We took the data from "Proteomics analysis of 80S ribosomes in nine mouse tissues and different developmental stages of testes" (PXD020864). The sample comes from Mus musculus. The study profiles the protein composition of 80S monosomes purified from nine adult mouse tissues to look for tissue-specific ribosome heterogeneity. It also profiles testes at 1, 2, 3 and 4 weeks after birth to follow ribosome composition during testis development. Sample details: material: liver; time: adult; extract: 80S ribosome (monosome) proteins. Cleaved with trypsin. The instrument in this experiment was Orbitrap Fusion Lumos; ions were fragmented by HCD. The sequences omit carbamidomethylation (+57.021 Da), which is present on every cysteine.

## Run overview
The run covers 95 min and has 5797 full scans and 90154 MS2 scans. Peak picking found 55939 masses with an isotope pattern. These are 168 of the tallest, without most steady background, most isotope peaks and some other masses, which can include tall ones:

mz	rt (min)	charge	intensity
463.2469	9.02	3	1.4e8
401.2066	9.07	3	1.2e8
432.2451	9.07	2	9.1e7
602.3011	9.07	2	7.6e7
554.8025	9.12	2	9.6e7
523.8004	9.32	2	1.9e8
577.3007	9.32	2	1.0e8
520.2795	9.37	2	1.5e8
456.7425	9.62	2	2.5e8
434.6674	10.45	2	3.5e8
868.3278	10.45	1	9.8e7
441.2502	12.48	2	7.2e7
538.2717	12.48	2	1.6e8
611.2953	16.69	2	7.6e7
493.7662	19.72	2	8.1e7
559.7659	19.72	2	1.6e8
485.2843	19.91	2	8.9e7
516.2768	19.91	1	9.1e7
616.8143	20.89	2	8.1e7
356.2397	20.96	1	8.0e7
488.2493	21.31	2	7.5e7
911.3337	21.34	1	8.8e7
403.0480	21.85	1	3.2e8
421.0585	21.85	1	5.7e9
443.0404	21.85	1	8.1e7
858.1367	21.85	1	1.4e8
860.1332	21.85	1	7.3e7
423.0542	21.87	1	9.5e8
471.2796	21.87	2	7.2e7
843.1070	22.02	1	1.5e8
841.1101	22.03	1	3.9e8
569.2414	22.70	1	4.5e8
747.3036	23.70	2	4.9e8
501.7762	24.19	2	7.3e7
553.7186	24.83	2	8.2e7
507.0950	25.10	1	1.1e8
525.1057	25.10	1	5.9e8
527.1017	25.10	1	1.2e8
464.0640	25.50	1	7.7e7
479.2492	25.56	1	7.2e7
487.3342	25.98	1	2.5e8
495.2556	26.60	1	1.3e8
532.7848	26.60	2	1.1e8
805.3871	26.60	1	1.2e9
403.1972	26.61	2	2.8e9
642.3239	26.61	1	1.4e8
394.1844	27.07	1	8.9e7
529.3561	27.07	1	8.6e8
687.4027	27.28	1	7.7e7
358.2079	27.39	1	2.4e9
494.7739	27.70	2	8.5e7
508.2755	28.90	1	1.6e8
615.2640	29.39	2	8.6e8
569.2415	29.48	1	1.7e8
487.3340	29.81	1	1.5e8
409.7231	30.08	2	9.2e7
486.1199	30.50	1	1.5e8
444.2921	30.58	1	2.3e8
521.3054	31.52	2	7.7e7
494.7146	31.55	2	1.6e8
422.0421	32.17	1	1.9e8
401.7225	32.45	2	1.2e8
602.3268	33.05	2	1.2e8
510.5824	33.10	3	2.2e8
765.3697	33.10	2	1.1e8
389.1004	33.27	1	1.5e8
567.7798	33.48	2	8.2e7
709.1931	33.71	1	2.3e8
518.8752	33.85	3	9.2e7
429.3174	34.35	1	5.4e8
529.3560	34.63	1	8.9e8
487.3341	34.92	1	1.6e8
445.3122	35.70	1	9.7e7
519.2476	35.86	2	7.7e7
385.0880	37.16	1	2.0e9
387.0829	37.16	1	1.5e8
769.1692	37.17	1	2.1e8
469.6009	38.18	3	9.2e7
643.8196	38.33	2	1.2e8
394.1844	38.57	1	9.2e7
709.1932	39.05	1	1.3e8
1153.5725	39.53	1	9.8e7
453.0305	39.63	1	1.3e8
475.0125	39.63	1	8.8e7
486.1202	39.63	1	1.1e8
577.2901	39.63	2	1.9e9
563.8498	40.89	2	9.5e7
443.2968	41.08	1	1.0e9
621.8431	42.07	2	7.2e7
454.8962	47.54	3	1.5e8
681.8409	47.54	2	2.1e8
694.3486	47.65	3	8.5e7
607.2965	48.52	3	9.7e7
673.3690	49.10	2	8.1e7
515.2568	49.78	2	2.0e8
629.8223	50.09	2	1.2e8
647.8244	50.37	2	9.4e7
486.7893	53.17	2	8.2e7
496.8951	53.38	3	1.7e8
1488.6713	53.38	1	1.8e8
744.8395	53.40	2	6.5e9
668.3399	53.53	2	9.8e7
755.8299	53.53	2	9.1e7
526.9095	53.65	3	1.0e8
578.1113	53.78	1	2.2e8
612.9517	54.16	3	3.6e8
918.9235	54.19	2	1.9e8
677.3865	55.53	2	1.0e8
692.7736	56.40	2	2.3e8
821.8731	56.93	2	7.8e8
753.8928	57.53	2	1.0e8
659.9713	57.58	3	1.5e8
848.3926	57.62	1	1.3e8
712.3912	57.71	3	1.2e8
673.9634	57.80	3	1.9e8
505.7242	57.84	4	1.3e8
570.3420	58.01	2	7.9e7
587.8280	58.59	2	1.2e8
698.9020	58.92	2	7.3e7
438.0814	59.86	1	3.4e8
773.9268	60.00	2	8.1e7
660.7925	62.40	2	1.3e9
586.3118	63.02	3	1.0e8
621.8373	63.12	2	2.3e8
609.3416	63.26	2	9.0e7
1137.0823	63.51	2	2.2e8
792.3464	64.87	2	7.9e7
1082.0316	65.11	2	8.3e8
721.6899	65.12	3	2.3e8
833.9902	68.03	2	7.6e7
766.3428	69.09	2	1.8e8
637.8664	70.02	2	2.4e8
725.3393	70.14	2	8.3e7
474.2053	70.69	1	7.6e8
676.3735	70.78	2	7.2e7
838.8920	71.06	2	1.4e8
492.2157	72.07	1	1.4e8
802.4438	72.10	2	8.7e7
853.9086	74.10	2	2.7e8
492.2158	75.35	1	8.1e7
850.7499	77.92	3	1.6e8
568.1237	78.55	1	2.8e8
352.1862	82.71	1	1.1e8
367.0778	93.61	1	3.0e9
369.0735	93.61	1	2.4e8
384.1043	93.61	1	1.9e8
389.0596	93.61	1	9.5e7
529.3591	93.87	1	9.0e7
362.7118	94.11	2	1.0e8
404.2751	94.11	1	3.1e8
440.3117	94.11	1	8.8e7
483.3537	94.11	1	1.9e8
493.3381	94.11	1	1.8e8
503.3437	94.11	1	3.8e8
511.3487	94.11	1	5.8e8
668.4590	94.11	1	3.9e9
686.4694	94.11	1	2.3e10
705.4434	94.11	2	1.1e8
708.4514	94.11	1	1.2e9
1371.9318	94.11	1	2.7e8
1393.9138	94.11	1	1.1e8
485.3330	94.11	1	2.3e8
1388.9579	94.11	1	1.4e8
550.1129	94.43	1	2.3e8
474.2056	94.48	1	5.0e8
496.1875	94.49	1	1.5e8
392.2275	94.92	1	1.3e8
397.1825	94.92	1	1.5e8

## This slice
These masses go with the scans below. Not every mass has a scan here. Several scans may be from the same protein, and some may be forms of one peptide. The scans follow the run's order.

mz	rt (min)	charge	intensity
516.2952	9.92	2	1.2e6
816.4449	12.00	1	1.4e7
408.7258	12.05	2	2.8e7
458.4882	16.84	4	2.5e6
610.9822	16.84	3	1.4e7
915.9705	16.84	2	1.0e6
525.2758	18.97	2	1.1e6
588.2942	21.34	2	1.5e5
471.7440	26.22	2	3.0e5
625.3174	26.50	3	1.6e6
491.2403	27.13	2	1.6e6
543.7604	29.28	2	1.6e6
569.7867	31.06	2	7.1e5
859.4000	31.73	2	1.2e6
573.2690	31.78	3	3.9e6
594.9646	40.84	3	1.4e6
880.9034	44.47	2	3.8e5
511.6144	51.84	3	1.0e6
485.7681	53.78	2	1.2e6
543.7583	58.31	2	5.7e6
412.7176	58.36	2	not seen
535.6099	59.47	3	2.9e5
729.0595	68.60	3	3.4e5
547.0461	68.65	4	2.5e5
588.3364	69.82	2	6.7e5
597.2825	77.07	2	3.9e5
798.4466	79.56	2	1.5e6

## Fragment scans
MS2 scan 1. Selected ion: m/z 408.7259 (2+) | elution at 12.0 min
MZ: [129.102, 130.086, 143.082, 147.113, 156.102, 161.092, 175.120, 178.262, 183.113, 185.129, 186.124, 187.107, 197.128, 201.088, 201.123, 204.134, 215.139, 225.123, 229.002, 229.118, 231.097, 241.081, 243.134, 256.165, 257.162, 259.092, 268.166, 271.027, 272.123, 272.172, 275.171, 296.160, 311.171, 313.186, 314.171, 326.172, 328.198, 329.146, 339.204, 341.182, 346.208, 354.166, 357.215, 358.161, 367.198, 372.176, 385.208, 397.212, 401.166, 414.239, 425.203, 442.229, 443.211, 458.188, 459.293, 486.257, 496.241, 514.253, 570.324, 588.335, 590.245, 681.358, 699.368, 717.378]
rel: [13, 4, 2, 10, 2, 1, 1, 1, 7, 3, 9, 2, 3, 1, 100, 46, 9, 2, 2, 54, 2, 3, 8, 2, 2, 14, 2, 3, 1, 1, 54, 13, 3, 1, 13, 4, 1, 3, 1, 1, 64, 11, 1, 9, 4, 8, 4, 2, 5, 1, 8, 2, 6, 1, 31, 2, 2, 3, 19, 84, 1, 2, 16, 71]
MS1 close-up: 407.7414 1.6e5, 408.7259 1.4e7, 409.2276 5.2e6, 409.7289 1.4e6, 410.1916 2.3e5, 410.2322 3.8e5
Fragment matches: 201.123: a_2, 588.335: y_6, 717.378: y_7, 346.208: y_4, 229.118: b_2, 275.171: y_3, 204.134: y_2, 459.293: y_5, 570.324: y_6-H2O, 699.368: y_7-H2O, 259.092: int(EE), 296.160: int(EIA-H2O), 129.102: y_1-H2O, 314.171: int(EIA), 354.166: int(EEI-H2O), 147.113: y_1, 215.139: int(EI-CO), 186.124: y_2-H2O, 358.161: b_3, 372.176: int(EEI), 243.134: int(EI), 443.211: int(EEIA), 385.208: int(EIAA), 130.086: y_1-NH3, 241.081: int(EE-H2O), 185.129: int(IA), 257.162: y_3-H2O, 231.097: int(EE-CO), 225.123: int(EI-H2O), 187.107: y_2-NH3, 256.165: int(IAA), 143.082: int(AA), 313.186: int(IAAG), 328.198: y_4-H2O
Candidates, best first:
1. VEEIAAGK | 0.99

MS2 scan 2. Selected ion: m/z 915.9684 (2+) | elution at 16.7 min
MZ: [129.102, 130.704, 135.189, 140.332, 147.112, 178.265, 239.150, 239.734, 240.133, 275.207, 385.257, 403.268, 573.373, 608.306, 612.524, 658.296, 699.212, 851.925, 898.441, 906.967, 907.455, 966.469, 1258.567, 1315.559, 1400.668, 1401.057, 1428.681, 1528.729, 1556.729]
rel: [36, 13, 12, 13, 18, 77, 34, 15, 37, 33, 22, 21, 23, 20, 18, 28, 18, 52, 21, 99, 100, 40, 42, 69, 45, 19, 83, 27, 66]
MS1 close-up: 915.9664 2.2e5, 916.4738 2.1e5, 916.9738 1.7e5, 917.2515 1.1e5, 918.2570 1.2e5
Fragment matches: 907.455: prec-NH3++, 906.967: prec-H2O++, 1428.681: b_13, 1556.729: b_14, 1258.567: b_11, 966.469: b_9, 129.102: y_1-H2O, 275.207: y_2, 658.296: b_12++, 1528.729: a_14, 573.373: y_5, 385.257: y_3-H2O, 403.268: y_3, 608.306: b_5, 147.112: y_1
Candidates, best first:
1. RPQPEEGATYEGIQKK | 0.90

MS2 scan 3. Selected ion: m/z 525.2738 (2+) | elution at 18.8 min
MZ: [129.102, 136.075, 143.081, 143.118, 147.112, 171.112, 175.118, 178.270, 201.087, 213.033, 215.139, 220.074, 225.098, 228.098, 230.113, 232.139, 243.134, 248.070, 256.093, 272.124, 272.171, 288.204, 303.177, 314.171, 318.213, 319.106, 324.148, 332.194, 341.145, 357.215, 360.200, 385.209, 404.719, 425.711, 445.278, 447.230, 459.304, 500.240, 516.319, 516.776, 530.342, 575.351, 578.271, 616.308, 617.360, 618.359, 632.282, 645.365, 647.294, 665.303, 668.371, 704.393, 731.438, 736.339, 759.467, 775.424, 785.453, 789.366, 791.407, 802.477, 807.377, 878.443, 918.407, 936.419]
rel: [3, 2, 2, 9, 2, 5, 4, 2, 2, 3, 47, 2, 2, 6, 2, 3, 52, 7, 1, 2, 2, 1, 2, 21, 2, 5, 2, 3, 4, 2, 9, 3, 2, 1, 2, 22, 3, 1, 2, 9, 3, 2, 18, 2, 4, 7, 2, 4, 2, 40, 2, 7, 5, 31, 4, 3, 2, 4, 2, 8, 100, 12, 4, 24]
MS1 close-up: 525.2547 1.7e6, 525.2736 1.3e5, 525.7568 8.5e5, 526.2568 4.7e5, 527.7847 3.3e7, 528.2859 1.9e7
Fragment matches: 802.477: y_7, 618.359: y_5, 248.070: b_2, 319.106: b_3, 731.438: y_6, 129.102: y_1-H2O, 785.453: y_7-NH3, 147.112: y_1, 220.074: a_2, 318.213: y_2, 357.215: y_6-H2O++
Candidates, best first:
1. SCALSNVK(carb)K | 0.40

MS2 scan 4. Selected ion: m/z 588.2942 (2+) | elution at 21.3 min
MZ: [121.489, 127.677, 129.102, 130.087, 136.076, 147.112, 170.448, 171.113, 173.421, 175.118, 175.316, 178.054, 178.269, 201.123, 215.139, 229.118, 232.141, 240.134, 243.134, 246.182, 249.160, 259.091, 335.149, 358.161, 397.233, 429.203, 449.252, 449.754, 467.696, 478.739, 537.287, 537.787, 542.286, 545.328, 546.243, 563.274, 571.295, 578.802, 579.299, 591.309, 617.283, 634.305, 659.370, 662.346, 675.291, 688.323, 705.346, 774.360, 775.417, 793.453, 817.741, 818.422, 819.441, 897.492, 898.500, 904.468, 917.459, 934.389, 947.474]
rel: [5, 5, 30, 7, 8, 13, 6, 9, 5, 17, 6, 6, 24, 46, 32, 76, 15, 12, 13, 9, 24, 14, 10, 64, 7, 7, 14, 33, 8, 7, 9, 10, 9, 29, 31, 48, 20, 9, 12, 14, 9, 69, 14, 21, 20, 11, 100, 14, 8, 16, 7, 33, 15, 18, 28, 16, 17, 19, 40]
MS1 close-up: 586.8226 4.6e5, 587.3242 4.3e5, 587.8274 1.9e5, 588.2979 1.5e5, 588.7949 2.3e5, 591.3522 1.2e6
Compared with scan 1, this peptide measures about 359.14 Da heavier. The peaks in common include that scan's b_2 and b_3. Moved by the same mass: scan 1's y_2 to 563.274 (y_4 here), y_3 to 634.305 (y_5 here), y_4 to 705.346 (y_6 here), y_5 to 818.422 (y_7 here), y_6 to 947.474 (y_8 here).
Fragment matches: 705.346: y_6, 229.118: b_2, 634.305: y_5, 358.161: b_3, 563.274: y_4, 201.123: a_2, 947.474: y_8, 818.422: y_7, 215.139: int(EI-CO), 546.243: y_4-NH3, 175.118: y_1, 259.091: int(EE), 243.134: int(EI), 579.299: prec-H2O++, 688.323: y_6-NH3, 335.149: y_2, 542.286: b_5, 617.283: y_5-NH3
Candidates, best first:
1. VEEIAAGK(carb)CR | 0.90

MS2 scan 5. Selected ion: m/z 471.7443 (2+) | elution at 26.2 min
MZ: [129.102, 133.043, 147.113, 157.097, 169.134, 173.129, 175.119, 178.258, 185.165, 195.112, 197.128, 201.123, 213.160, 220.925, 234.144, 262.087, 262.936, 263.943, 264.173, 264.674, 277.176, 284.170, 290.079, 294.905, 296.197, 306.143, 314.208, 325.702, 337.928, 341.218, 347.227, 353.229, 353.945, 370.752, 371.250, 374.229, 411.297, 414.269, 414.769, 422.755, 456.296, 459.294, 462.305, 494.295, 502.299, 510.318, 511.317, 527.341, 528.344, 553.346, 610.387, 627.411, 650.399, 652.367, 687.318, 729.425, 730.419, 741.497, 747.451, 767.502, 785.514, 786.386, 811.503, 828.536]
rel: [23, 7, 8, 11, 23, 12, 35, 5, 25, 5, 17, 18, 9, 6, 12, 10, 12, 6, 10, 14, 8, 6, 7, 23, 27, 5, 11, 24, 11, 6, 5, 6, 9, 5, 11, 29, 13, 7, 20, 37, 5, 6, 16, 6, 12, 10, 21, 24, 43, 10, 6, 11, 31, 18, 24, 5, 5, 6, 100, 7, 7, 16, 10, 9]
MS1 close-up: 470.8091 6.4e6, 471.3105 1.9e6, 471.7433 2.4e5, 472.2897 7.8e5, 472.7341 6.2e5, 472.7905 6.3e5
Fragment matches: 687.318: y_6, 129.102: a_1, 786.386: y_7, 157.097: b_1, 147.113: y_1, 133.043: C(cam) immonium, 284.170: y_2
Candidates, best first:
1. (carb)-IVGCSVHK | 0.40

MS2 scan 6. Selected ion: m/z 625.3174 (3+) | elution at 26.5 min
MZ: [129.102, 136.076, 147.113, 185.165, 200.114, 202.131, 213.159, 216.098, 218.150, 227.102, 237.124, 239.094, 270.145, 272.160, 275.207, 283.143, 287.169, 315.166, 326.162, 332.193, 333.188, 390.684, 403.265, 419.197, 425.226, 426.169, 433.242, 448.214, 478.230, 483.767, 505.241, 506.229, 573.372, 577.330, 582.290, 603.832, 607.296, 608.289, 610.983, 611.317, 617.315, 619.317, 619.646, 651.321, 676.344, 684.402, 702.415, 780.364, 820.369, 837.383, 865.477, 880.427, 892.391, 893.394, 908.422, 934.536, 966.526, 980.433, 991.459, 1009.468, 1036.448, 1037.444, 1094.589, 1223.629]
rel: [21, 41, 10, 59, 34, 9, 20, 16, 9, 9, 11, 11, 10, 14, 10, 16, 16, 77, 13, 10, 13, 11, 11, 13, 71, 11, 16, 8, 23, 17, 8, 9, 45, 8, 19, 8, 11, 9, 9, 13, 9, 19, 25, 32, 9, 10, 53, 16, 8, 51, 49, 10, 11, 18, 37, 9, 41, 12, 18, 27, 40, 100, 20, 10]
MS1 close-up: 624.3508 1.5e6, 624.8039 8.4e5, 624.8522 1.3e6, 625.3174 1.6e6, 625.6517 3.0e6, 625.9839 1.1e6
Compared with scan 2, the neutral mass is about 43.01 Da heavier. The peaks in common include that scan's y_1, y_2, y_3 and y_5. Shifted by that mass: that scan's b_5 to 651.321, b_9 to 1009.468.
Fragment matches: 425.226: b_3, 702.415: y_6, 837.383: b_7, 865.477: y_7, 573.372: y_5, 966.526: y_8, 136.076: Y immonium, 908.422: b_8, 200.114: b_1, 651.321: b_5, 1009.468: b_9, 619.646: prec-NH3+++, 129.102: y_1-H2O, 1094.589: y_10, 619.317: prec-H2O+++, 991.459: b_9-H2O, 483.767: y_8++, 780.364: b_6, 433.242: y_7++, 326.162: b_5++, 419.197: b_7++, 403.265: y_3, 390.684: b_6++, 684.402: y_6-H2O, 880.427: a_8, 275.207: y_2, 147.113: y_1, 1223.629: y_11, 227.102: int(PE), 505.241: b_9++
Candidates, best first:
1. (carb)-RPQPEEGATYEGIQKK | 0.85

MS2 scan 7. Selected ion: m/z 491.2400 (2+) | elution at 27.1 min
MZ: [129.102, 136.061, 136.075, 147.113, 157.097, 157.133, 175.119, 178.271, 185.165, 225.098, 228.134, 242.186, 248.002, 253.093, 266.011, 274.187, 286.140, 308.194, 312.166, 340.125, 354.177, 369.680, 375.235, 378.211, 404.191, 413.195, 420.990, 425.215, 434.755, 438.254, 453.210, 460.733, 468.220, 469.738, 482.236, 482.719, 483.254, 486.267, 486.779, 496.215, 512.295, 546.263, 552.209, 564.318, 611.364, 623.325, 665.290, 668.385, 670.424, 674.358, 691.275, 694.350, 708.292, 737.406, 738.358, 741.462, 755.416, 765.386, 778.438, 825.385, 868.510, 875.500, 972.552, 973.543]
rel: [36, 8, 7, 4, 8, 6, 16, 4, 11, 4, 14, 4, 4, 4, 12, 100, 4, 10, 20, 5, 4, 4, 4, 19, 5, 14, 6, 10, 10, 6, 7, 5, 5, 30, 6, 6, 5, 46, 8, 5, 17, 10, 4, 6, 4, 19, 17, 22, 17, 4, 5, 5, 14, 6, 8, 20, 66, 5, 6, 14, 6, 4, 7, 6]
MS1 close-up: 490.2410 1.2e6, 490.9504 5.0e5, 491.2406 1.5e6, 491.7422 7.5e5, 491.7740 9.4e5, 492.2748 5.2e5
Fragment matches: 274.187: y_2, 486.267: y_4, 129.102: a_1, 312.166: y_5++, 623.325: y_5, 175.119: y_1, 825.385: y_7, 413.195: y_7++, 708.292: b_6, 738.358: y_6, 157.097: b_1, 482.236: prec-H2O++, 496.215: b_4, 468.220: a_4, 340.125: int(SDH), 225.098: int(DH-CO), 369.680: y_6++, 253.093: int(DH)
Candidates, best first:
1. (carb)-LSDHPDVR | 0.85

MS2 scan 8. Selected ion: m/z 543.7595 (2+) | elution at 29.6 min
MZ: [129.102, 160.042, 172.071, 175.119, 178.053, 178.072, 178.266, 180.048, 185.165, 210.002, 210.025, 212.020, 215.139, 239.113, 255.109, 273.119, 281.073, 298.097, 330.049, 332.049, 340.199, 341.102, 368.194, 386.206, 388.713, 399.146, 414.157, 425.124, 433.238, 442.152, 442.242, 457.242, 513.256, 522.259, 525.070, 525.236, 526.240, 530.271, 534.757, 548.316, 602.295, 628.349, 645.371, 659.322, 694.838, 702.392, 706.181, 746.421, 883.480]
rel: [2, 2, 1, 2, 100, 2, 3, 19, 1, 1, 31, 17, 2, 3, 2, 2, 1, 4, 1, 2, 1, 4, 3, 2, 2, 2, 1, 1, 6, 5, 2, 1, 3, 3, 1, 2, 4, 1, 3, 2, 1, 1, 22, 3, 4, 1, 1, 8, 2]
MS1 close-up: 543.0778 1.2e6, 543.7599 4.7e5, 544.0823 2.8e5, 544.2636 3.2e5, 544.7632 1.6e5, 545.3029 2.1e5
Fragment matches: 645.371: y_5, 746.421: y_6, 433.238: y_7-H2O++, 442.152: b_3, 341.102: b_2, 534.757: prec-H2O++, 442.242: y_7++, 175.119: y_1, 883.480: y_7, 548.316: y_4, 414.157: a_3, 628.349: y_5-NH3
Candidates, best first:
1. (carb)-CHTPPLYR | 0.90

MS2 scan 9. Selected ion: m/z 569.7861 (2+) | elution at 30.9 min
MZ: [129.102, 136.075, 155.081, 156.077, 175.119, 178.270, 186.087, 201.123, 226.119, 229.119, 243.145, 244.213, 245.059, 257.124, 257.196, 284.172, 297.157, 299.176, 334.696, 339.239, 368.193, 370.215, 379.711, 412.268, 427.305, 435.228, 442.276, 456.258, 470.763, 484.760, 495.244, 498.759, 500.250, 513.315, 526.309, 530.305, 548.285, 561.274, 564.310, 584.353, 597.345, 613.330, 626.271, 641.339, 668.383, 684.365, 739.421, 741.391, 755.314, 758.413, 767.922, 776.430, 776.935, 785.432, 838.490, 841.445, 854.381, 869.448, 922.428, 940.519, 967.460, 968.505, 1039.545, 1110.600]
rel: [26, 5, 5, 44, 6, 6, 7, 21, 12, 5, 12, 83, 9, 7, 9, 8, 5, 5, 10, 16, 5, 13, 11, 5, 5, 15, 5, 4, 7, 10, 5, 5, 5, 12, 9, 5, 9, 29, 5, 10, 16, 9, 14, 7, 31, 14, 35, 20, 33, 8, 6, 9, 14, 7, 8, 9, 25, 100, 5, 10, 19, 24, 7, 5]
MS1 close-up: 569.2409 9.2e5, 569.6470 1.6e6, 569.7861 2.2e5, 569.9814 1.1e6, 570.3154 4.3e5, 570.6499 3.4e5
Fragment matches: 755.314: y_5, 561.274: prec-NH3++, 854.381: y_6, 967.460: y_7, 626.271: y_4, 257.196: a_2, 175.119: y_1, 136.075: Y immonium
Candidates, best first:
1. K(carb)LVEYCQR | 0.60
2. (carb)-KLVEYCQR | 0.10
The doubt is over which residue is modified.

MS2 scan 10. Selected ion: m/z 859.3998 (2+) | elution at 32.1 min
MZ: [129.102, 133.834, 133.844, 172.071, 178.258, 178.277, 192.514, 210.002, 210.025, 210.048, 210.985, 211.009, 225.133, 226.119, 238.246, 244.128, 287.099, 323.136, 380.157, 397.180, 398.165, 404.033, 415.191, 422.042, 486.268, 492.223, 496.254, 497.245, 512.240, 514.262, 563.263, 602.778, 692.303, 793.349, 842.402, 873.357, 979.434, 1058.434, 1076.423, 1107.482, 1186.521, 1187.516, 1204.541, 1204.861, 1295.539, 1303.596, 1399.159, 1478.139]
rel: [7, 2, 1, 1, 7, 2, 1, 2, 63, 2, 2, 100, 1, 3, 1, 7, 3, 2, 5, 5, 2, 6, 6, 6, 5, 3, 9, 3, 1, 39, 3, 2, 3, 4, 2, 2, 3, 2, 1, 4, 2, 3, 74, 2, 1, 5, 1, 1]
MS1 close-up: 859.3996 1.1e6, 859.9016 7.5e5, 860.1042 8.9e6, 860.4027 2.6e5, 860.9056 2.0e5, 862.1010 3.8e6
Fragment matches: 1204.541: y_11, 514.262: b_5, 496.254: b_5-H2O, 129.102: y_1-H2O, 244.128: int(DK), 415.191: b_4, 486.268: a_5, 397.180: b_4-H2O, 1303.596: y_12, 793.349: y_7, 1107.482: y_10, 979.434: y_8, 287.099: b_3, 226.119: int(PGA), 563.263: y_5, 692.303: y_6, 492.223: y_4, 1187.516: y_11-NH3, 1186.521: y_11-H2O, 398.165: b_4-NH3, 602.778: y_11++, 172.071: b_2
Candidates, best first:
1. GNDKVPGAWTEACGQK | 0.99

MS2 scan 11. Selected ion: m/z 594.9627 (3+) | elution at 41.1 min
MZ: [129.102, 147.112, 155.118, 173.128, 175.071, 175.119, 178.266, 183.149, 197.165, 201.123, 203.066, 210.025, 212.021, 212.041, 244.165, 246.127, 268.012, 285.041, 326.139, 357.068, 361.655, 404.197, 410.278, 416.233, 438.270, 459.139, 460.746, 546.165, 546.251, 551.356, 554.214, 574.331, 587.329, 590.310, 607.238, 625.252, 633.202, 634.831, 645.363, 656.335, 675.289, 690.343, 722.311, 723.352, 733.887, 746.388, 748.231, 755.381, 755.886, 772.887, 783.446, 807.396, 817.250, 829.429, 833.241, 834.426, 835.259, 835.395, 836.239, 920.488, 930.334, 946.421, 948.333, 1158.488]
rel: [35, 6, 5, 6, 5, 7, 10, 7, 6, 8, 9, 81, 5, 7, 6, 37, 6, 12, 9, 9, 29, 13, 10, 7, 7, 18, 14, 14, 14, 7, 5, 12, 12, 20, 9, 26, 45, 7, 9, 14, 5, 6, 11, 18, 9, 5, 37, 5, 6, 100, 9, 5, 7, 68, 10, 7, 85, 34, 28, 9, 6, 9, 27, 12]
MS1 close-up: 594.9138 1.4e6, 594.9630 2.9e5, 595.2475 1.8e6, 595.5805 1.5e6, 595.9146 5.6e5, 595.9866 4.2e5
Fragment matches: 246.127: a_2, 723.352: b_12++, 656.335: y_10++, 645.363: y_5, 175.119: y_1, 755.886: y_12++ iso1, 746.388: y_12-H2O++, 755.381: y_12++
Candidates, best first:
1. CLPTPK(carb)CHTPPLYR | 0.30

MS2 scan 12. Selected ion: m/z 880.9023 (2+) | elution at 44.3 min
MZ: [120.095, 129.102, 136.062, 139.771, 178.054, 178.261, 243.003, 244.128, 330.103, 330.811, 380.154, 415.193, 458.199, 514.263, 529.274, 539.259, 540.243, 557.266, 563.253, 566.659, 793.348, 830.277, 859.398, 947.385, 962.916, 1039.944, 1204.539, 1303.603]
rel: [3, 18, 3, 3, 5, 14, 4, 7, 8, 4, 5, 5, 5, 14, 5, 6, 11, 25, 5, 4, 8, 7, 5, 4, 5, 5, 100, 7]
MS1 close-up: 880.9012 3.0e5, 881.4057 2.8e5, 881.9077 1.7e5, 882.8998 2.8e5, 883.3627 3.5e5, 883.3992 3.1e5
Fragment matches: 1204.539: y_11, 557.266: b_5, 129.102: y_1-H2O, 540.243: b_5-NH3, 793.348: y_7, 330.103: b_3, 244.128: int(DK), 1303.603: y_12, 539.259: b_5-H2O, 529.274: a_5, 458.199: b_4, 563.253: y_5
Candidates, best first:
1. (carb)-GNDKVPGAWTEACGQK | 0.35

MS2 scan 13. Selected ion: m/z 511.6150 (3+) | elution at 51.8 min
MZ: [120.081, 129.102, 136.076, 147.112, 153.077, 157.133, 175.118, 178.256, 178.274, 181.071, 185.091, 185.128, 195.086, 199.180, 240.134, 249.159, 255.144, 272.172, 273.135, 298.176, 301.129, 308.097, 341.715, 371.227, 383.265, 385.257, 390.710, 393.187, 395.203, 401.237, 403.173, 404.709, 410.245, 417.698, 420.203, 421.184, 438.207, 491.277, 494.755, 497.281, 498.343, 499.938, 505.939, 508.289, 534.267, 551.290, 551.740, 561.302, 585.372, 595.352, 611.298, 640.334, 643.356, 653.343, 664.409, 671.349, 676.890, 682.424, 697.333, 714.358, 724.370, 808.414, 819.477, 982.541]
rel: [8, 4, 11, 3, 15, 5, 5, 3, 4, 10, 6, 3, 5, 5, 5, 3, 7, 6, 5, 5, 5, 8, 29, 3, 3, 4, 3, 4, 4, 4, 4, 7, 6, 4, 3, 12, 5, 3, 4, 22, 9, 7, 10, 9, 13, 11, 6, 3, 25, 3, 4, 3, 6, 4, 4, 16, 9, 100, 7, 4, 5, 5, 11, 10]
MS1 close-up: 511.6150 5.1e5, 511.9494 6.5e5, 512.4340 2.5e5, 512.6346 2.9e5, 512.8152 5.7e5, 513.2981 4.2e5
Fragment matches: 682.424: y_6, 341.715: y_6++, 585.372: y_5, 153.077: a_1, 819.477: y_7, 551.290: b_5, 136.076: Y immonium, 982.541: y_8, 181.071: b_1, 505.939: prec-NH3+++, 498.343: y_4, 676.890: y_12++, 255.144: y_2-NH3, 410.245: y_7++, 272.172: y_2, 185.091: int(PS), 175.118: y_1, 273.135: int(YH-CO), 301.129: int(YH), 298.176: int(PSL), 438.207: b_4, 664.409: y_6-H2O, 385.257: y_3, 714.358: b_6, 401.237: y_7-H2O++, 371.227: int(GSII), 420.203: b_4-H2O
Candidates, best first:
1. (carb)-HGSIIYHPSLLPR | 0.85

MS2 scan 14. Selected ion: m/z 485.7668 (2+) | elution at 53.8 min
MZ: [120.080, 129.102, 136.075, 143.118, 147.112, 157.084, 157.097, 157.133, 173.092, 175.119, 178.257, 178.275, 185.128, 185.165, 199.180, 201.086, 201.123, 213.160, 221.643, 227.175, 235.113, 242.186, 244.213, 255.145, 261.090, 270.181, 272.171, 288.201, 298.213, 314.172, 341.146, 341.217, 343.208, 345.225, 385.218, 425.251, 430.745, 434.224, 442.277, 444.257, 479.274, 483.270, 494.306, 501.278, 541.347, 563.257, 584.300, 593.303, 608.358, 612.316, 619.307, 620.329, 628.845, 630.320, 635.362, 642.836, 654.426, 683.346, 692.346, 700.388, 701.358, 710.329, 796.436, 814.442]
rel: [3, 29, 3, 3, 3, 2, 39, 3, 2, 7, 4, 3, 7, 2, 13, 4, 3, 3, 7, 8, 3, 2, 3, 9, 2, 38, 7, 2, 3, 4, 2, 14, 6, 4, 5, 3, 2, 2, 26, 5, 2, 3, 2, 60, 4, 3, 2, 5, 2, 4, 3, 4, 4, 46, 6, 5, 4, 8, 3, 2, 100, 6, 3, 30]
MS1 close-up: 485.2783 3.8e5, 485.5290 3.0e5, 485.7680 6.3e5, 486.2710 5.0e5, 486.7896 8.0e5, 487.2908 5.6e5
Fragment matches: 701.358: y_7, 501.278: y_5, 630.320: y_6, 157.097: b_1, 270.181: b_2, 814.442: y_8, 129.102: a_1, 341.217: b_3, 255.145: y_2-NH3, 683.346: y_7-H2O, 175.119: y_1, 185.128: int(IA), 272.171: y_2, 343.208: y_3, 444.257: y_4, 612.316: y_6-H2O, 314.172: int(IAE), 201.086: int(AE), 483.270: y_5-H2O, 157.133: int(IA-CO), 796.436: y_8-H2O, 242.186: a_2, 173.092: int(TA)
Candidates, best first:
1. (carb)-LIAEGTAPR | 0.85

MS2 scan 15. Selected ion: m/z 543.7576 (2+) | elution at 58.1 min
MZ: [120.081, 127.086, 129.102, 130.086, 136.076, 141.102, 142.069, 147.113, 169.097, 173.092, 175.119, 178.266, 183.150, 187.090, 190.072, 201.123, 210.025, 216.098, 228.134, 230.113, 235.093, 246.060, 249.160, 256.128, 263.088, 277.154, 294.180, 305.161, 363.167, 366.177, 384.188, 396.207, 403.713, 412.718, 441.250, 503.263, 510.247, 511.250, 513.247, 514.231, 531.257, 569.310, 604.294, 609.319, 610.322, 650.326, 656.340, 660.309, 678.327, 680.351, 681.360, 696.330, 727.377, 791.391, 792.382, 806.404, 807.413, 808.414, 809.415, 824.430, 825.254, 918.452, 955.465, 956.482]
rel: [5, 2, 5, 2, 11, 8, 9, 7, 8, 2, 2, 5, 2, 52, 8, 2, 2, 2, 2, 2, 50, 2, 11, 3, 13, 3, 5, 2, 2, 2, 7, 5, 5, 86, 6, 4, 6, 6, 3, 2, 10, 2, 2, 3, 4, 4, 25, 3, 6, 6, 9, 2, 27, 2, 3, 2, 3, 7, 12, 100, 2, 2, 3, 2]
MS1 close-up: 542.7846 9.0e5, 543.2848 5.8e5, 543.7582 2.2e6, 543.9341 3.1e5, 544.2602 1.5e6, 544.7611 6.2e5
Fragment matches: 824.430: y_7, 412.718: y_7++, 235.093: a_2, 727.377: y_6, 656.340: y_5, 263.088: b_2, 531.257: int(PASQF), 169.097: int(PA), 141.102: int(PA-CO), 384.188: int(PASQ), 147.113: y_1, 441.250: y_3, 678.327: int(PASQFF), 403.713: y_7-H2O++, 120.081: F immonium, 129.102: y_1-H2O, 294.180: y_2, 955.465: y_8, 277.154: y_2-NH3, 256.128: int(PAS), 569.310: y_4, 216.098: int(SQ), 130.086: y_1-NH3, 363.167: int(SQF)
Candidates, best first:
1. MMPASQFFK | 0.99
Probable second peptide in the scan: YLQAVGMFR (2+, m/z 542.78): 175.119: y_1, 510.247: y_4, 609.319: y_5, 680.351: y_6, 808.414: y_7

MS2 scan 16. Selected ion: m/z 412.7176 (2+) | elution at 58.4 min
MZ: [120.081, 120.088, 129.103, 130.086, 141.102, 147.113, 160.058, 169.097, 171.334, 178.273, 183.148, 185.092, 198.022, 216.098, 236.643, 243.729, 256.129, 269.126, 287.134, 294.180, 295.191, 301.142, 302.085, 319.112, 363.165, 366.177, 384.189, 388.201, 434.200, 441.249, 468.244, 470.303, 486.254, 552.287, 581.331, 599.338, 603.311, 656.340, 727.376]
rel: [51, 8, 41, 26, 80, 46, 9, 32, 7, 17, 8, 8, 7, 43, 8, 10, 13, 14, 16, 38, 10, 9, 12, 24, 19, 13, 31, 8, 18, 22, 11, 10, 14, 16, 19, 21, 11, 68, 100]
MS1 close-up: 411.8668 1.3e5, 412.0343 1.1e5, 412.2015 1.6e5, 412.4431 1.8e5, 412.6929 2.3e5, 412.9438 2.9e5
Against scan 15, this peptide measures about 262.08 Da lighter. Recurring here: scan 15's y_1, y_2, y_3, y_5 and y_6.
Fragment matches: 727.376: y_6, 141.102: a_2, 656.340: y_5, 120.081: F immonium, 147.113: y_1, 216.098: int(SQ), 129.103: y_1-H2O, 294.180: y_2, 169.097: b_2, 384.189: b_4, 130.086: y_1-NH3, 441.249: y_3, 363.165: int(SQF), 434.200: int(ASQF), 287.134: int(ASQ), 269.126: int(ASQ-H2O), 256.129: b_3, 366.177: b_4-H2O
Candidates, best first:
1. PASQFFK | 0.99

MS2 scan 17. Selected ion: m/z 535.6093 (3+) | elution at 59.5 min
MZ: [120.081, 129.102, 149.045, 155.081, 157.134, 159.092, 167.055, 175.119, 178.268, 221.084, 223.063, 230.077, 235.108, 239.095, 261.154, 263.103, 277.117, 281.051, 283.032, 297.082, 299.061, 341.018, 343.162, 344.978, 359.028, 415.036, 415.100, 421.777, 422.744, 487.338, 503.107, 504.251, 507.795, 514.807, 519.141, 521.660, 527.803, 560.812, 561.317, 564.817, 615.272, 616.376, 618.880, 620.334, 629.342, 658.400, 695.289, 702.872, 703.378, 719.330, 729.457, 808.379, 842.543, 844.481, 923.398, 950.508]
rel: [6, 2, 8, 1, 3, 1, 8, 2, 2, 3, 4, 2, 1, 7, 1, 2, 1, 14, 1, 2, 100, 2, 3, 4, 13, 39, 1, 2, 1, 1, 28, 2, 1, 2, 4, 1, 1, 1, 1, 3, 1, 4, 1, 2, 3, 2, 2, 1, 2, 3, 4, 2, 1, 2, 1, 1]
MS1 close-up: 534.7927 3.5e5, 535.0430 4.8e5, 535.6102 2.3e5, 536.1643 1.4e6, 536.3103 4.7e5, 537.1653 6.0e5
Fragment matches: 120.081: F immonium, 564.817: y_10++, 629.342: y_11++, 658.400: y_6, 844.481: y_7, 175.119: y_1, 620.334: y_11-H2O++, 703.378: y_12++ iso1, 422.744: y_7++, 702.872: y_12++, 507.795: y_9++, 159.092: W immonium
Candidates, best first:
1. EAFENGLWGKINAR | 0.90

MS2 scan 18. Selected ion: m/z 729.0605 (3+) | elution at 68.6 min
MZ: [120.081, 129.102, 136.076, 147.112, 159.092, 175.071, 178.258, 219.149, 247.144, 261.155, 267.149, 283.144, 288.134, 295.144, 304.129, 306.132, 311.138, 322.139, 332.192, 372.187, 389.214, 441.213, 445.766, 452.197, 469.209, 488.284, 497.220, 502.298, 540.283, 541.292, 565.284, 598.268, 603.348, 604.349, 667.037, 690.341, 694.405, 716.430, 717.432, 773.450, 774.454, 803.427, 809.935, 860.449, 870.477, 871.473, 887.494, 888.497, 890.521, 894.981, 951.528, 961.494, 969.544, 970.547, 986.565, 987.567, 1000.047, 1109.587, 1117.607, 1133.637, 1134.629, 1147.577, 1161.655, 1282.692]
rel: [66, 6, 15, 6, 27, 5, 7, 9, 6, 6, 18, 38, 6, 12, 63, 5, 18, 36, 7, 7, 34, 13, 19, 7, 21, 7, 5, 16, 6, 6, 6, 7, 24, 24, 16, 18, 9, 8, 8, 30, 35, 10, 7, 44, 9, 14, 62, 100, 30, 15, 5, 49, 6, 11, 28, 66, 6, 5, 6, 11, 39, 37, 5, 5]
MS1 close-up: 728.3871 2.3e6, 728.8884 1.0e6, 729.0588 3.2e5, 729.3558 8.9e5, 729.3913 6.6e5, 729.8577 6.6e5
Fragment matches: 120.081: F immonium, 890.521: y_7, 445.766: y_7++, 667.037: y_18+++, 894.981: y_16++, 694.405: y_5, 809.935: y_14++, 1000.047: y_18++, 1161.655: y_10, 951.528: y_17++
Candidates, best first:
1. ADPLGLEAEKDGVPVFKFPR | 0.90
Probable second peptide in the scan: SSFFVNGLTLGGQK (2+, m/z 727.89): 147.112: y_1, 175.071: b_2, 322.139: b_3, 332.192: y_3, 389.214: y_4, 469.209: b_4, 502.298: y_5, 603.348: y_6, 716.430: y_7, 773.450: y_8, 887.494: y_9, 986.565: y_10, 1133.637: y_11

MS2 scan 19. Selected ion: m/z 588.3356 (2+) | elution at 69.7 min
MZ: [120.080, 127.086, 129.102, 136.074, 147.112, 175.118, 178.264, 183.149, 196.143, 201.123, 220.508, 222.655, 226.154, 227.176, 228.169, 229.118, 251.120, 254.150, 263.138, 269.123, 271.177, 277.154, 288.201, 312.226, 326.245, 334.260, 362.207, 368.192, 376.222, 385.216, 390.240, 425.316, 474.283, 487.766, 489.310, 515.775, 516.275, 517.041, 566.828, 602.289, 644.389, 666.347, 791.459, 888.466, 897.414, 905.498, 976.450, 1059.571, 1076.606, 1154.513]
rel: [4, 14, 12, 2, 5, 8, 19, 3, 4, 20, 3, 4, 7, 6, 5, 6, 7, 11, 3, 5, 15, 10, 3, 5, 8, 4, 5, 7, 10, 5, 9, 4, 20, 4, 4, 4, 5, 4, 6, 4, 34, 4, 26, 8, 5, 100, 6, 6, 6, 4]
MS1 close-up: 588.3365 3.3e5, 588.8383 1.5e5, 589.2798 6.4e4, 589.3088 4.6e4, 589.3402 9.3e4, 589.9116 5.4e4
Fragment matches: 905.498: y_7, 644.389: y_5, 791.459: y_6, 474.283: y_3, 271.177: b_2, 254.150: b_2-NH3, 175.118: y_1, 888.466: b_7, 368.192: b_3-NH3, 1059.571: y_8-NH3, 1076.606: y_8, 385.216: b_3, 120.080: F immonium, 288.201: y_2
Candidates, best first:
1. VK(carb)NFGIWLR | 0.80
2. (carb)-VKNFGIWLR | 0.10
The doubt is over which residue is modified.

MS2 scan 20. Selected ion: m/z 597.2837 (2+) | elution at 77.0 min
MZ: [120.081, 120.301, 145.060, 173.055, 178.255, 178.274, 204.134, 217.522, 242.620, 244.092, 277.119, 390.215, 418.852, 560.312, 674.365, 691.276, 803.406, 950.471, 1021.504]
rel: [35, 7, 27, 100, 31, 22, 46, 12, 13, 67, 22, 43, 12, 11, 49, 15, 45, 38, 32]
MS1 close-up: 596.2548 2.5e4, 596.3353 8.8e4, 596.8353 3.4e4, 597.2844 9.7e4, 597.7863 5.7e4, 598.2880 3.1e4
Fragment matches: 173.055: b_1, 244.092: b_2, 674.365: y_6, 204.134: y_2, 803.406: y_7, 390.215: y_3, 950.471: y_8, 120.081: F immonium, 1021.504: y_9, 145.060: a_1, 277.119: int(FE), 691.276: b_6, 560.312: y_5
Candidates, best first:
1. (carb)-EAFENGLWGK | 0.90

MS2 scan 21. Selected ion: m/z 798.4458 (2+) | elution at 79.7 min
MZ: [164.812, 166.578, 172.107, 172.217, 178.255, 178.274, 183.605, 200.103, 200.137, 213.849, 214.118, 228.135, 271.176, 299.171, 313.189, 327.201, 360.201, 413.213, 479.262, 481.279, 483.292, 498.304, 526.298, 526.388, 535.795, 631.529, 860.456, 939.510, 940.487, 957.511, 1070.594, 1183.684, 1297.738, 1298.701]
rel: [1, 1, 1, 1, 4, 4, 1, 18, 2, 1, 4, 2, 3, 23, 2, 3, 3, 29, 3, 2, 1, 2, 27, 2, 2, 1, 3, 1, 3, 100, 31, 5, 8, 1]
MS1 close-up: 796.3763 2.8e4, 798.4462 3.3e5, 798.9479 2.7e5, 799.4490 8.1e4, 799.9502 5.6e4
Fragment matches: 957.511: y_10, 1070.594: y_11, 413.213: b_4, 526.298: b_5, 299.171: b_3, 200.103: b_2, 1183.684: y_12, 214.118: int(VN), 479.262: y_10++, 860.456: y_9, 327.201: int(VNI), 360.201: y_3, 271.176: a_3, 940.487: y_10-NH3, 228.135: int(NI), 498.304: a_5, 535.795: y_11++, 200.137: int(NI-CO), 313.189: int(VVN), 939.510: y_10-H2O, 172.107: a_2
Candidates, best first:
1. (carb)-GVVNILPGSGSLVGQR | 0.40

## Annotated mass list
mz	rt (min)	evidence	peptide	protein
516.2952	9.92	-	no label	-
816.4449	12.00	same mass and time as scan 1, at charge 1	VEEIAAGK	Rpl18a
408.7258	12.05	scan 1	VEEIAAGK	Rpl18a
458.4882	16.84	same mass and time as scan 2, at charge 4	RPQPEEGATYEGIQKK	Aldh1l1
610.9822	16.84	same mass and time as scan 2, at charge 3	RPQPEEGATYEGIQKK	Aldh1l1
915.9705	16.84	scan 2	RPQPEEGATYEGIQKK	Aldh1l1
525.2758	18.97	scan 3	SCALSNVK(carb)K (only a guess)	Aldh1l1, if the peptide is right
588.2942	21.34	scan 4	VEEIAAGK(carb)CR	Rpl18a
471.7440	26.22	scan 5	(carb)-IVGCSVHK (only a guess)	Hnrnpc (or a close relative), if the peptide is right
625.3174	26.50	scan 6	(carb)-RPQPEEGATYEGIQKK	Aldh1l1
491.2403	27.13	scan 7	(carb)-LSDHPDVR	Aldh1l1
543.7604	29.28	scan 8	(carb)-CHTPPLYR	Rpl18a
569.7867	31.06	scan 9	K(carb)LVEYCQR (uncertain)	Aldh1l1, if the peptide is right
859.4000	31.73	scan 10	GNDKVPGAWTEACGQK	Aldh1l1
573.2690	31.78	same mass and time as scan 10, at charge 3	GNDKVPGAWTEACGQK	Aldh1l1
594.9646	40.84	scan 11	CLPTPK(carb)CHTPPLYR (only a guess)	Rpl18a, if the peptide is right
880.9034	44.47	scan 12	(carb)-GNDKVPGAWTEACGQK (only a guess)	Aldh1l1, if the peptide is right
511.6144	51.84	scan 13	(carb)-HGSIIYHPSLLPR	Aldh1l1 (or a close relative)
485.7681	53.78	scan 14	(carb)-LIAEGTAPR	Aldh1l1
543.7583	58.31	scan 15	MMPASQFFK	Aldh1l1
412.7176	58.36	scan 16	PASQFFK	Aldh1l1
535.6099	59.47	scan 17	EAFENGLWGKINAR	Aldh1l1
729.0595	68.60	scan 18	ADPLGLEAEKDGVPVFKFPR	Aldh1l1
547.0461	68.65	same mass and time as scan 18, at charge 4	ADPLGLEAEKDGVPVFKFPR	Aldh1l1
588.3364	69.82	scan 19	VK(carb)NFGIWLR (site uncertain)	Rpl18a
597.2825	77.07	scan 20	(carb)-EAFENGLWGK	Aldh1l1
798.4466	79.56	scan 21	(carb)-GVVNILPGSGSLVGQR (only a guess)	Aldh1l1, if the peptide is right

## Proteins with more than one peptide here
- Scans 1, 4, 8 and 19: 4 peptides of Large ribosomal subunit protein eL20 (Rpl18a, P62717). These scans cover residues 22-29, 75-83 and 129-138 of its 176 residues. Scan 11 may belong here too.
- Scans 2, 6, 7, 10, 13, 14, 15, 16, 17, 18 and 20: 10 peptides of Cytosolic 10-formyltetrahydrofolate dehydrogenase (Aldh1l1, Q8R0Y6). These scans cover residues 39-58, 100-112, 182-206, 226-241, 299-307, 470-483 and 637-644 of its 902 residues. 1 of the peptides could also come from a close relative. Scans 3, 9, 12 and 21 may belong here too.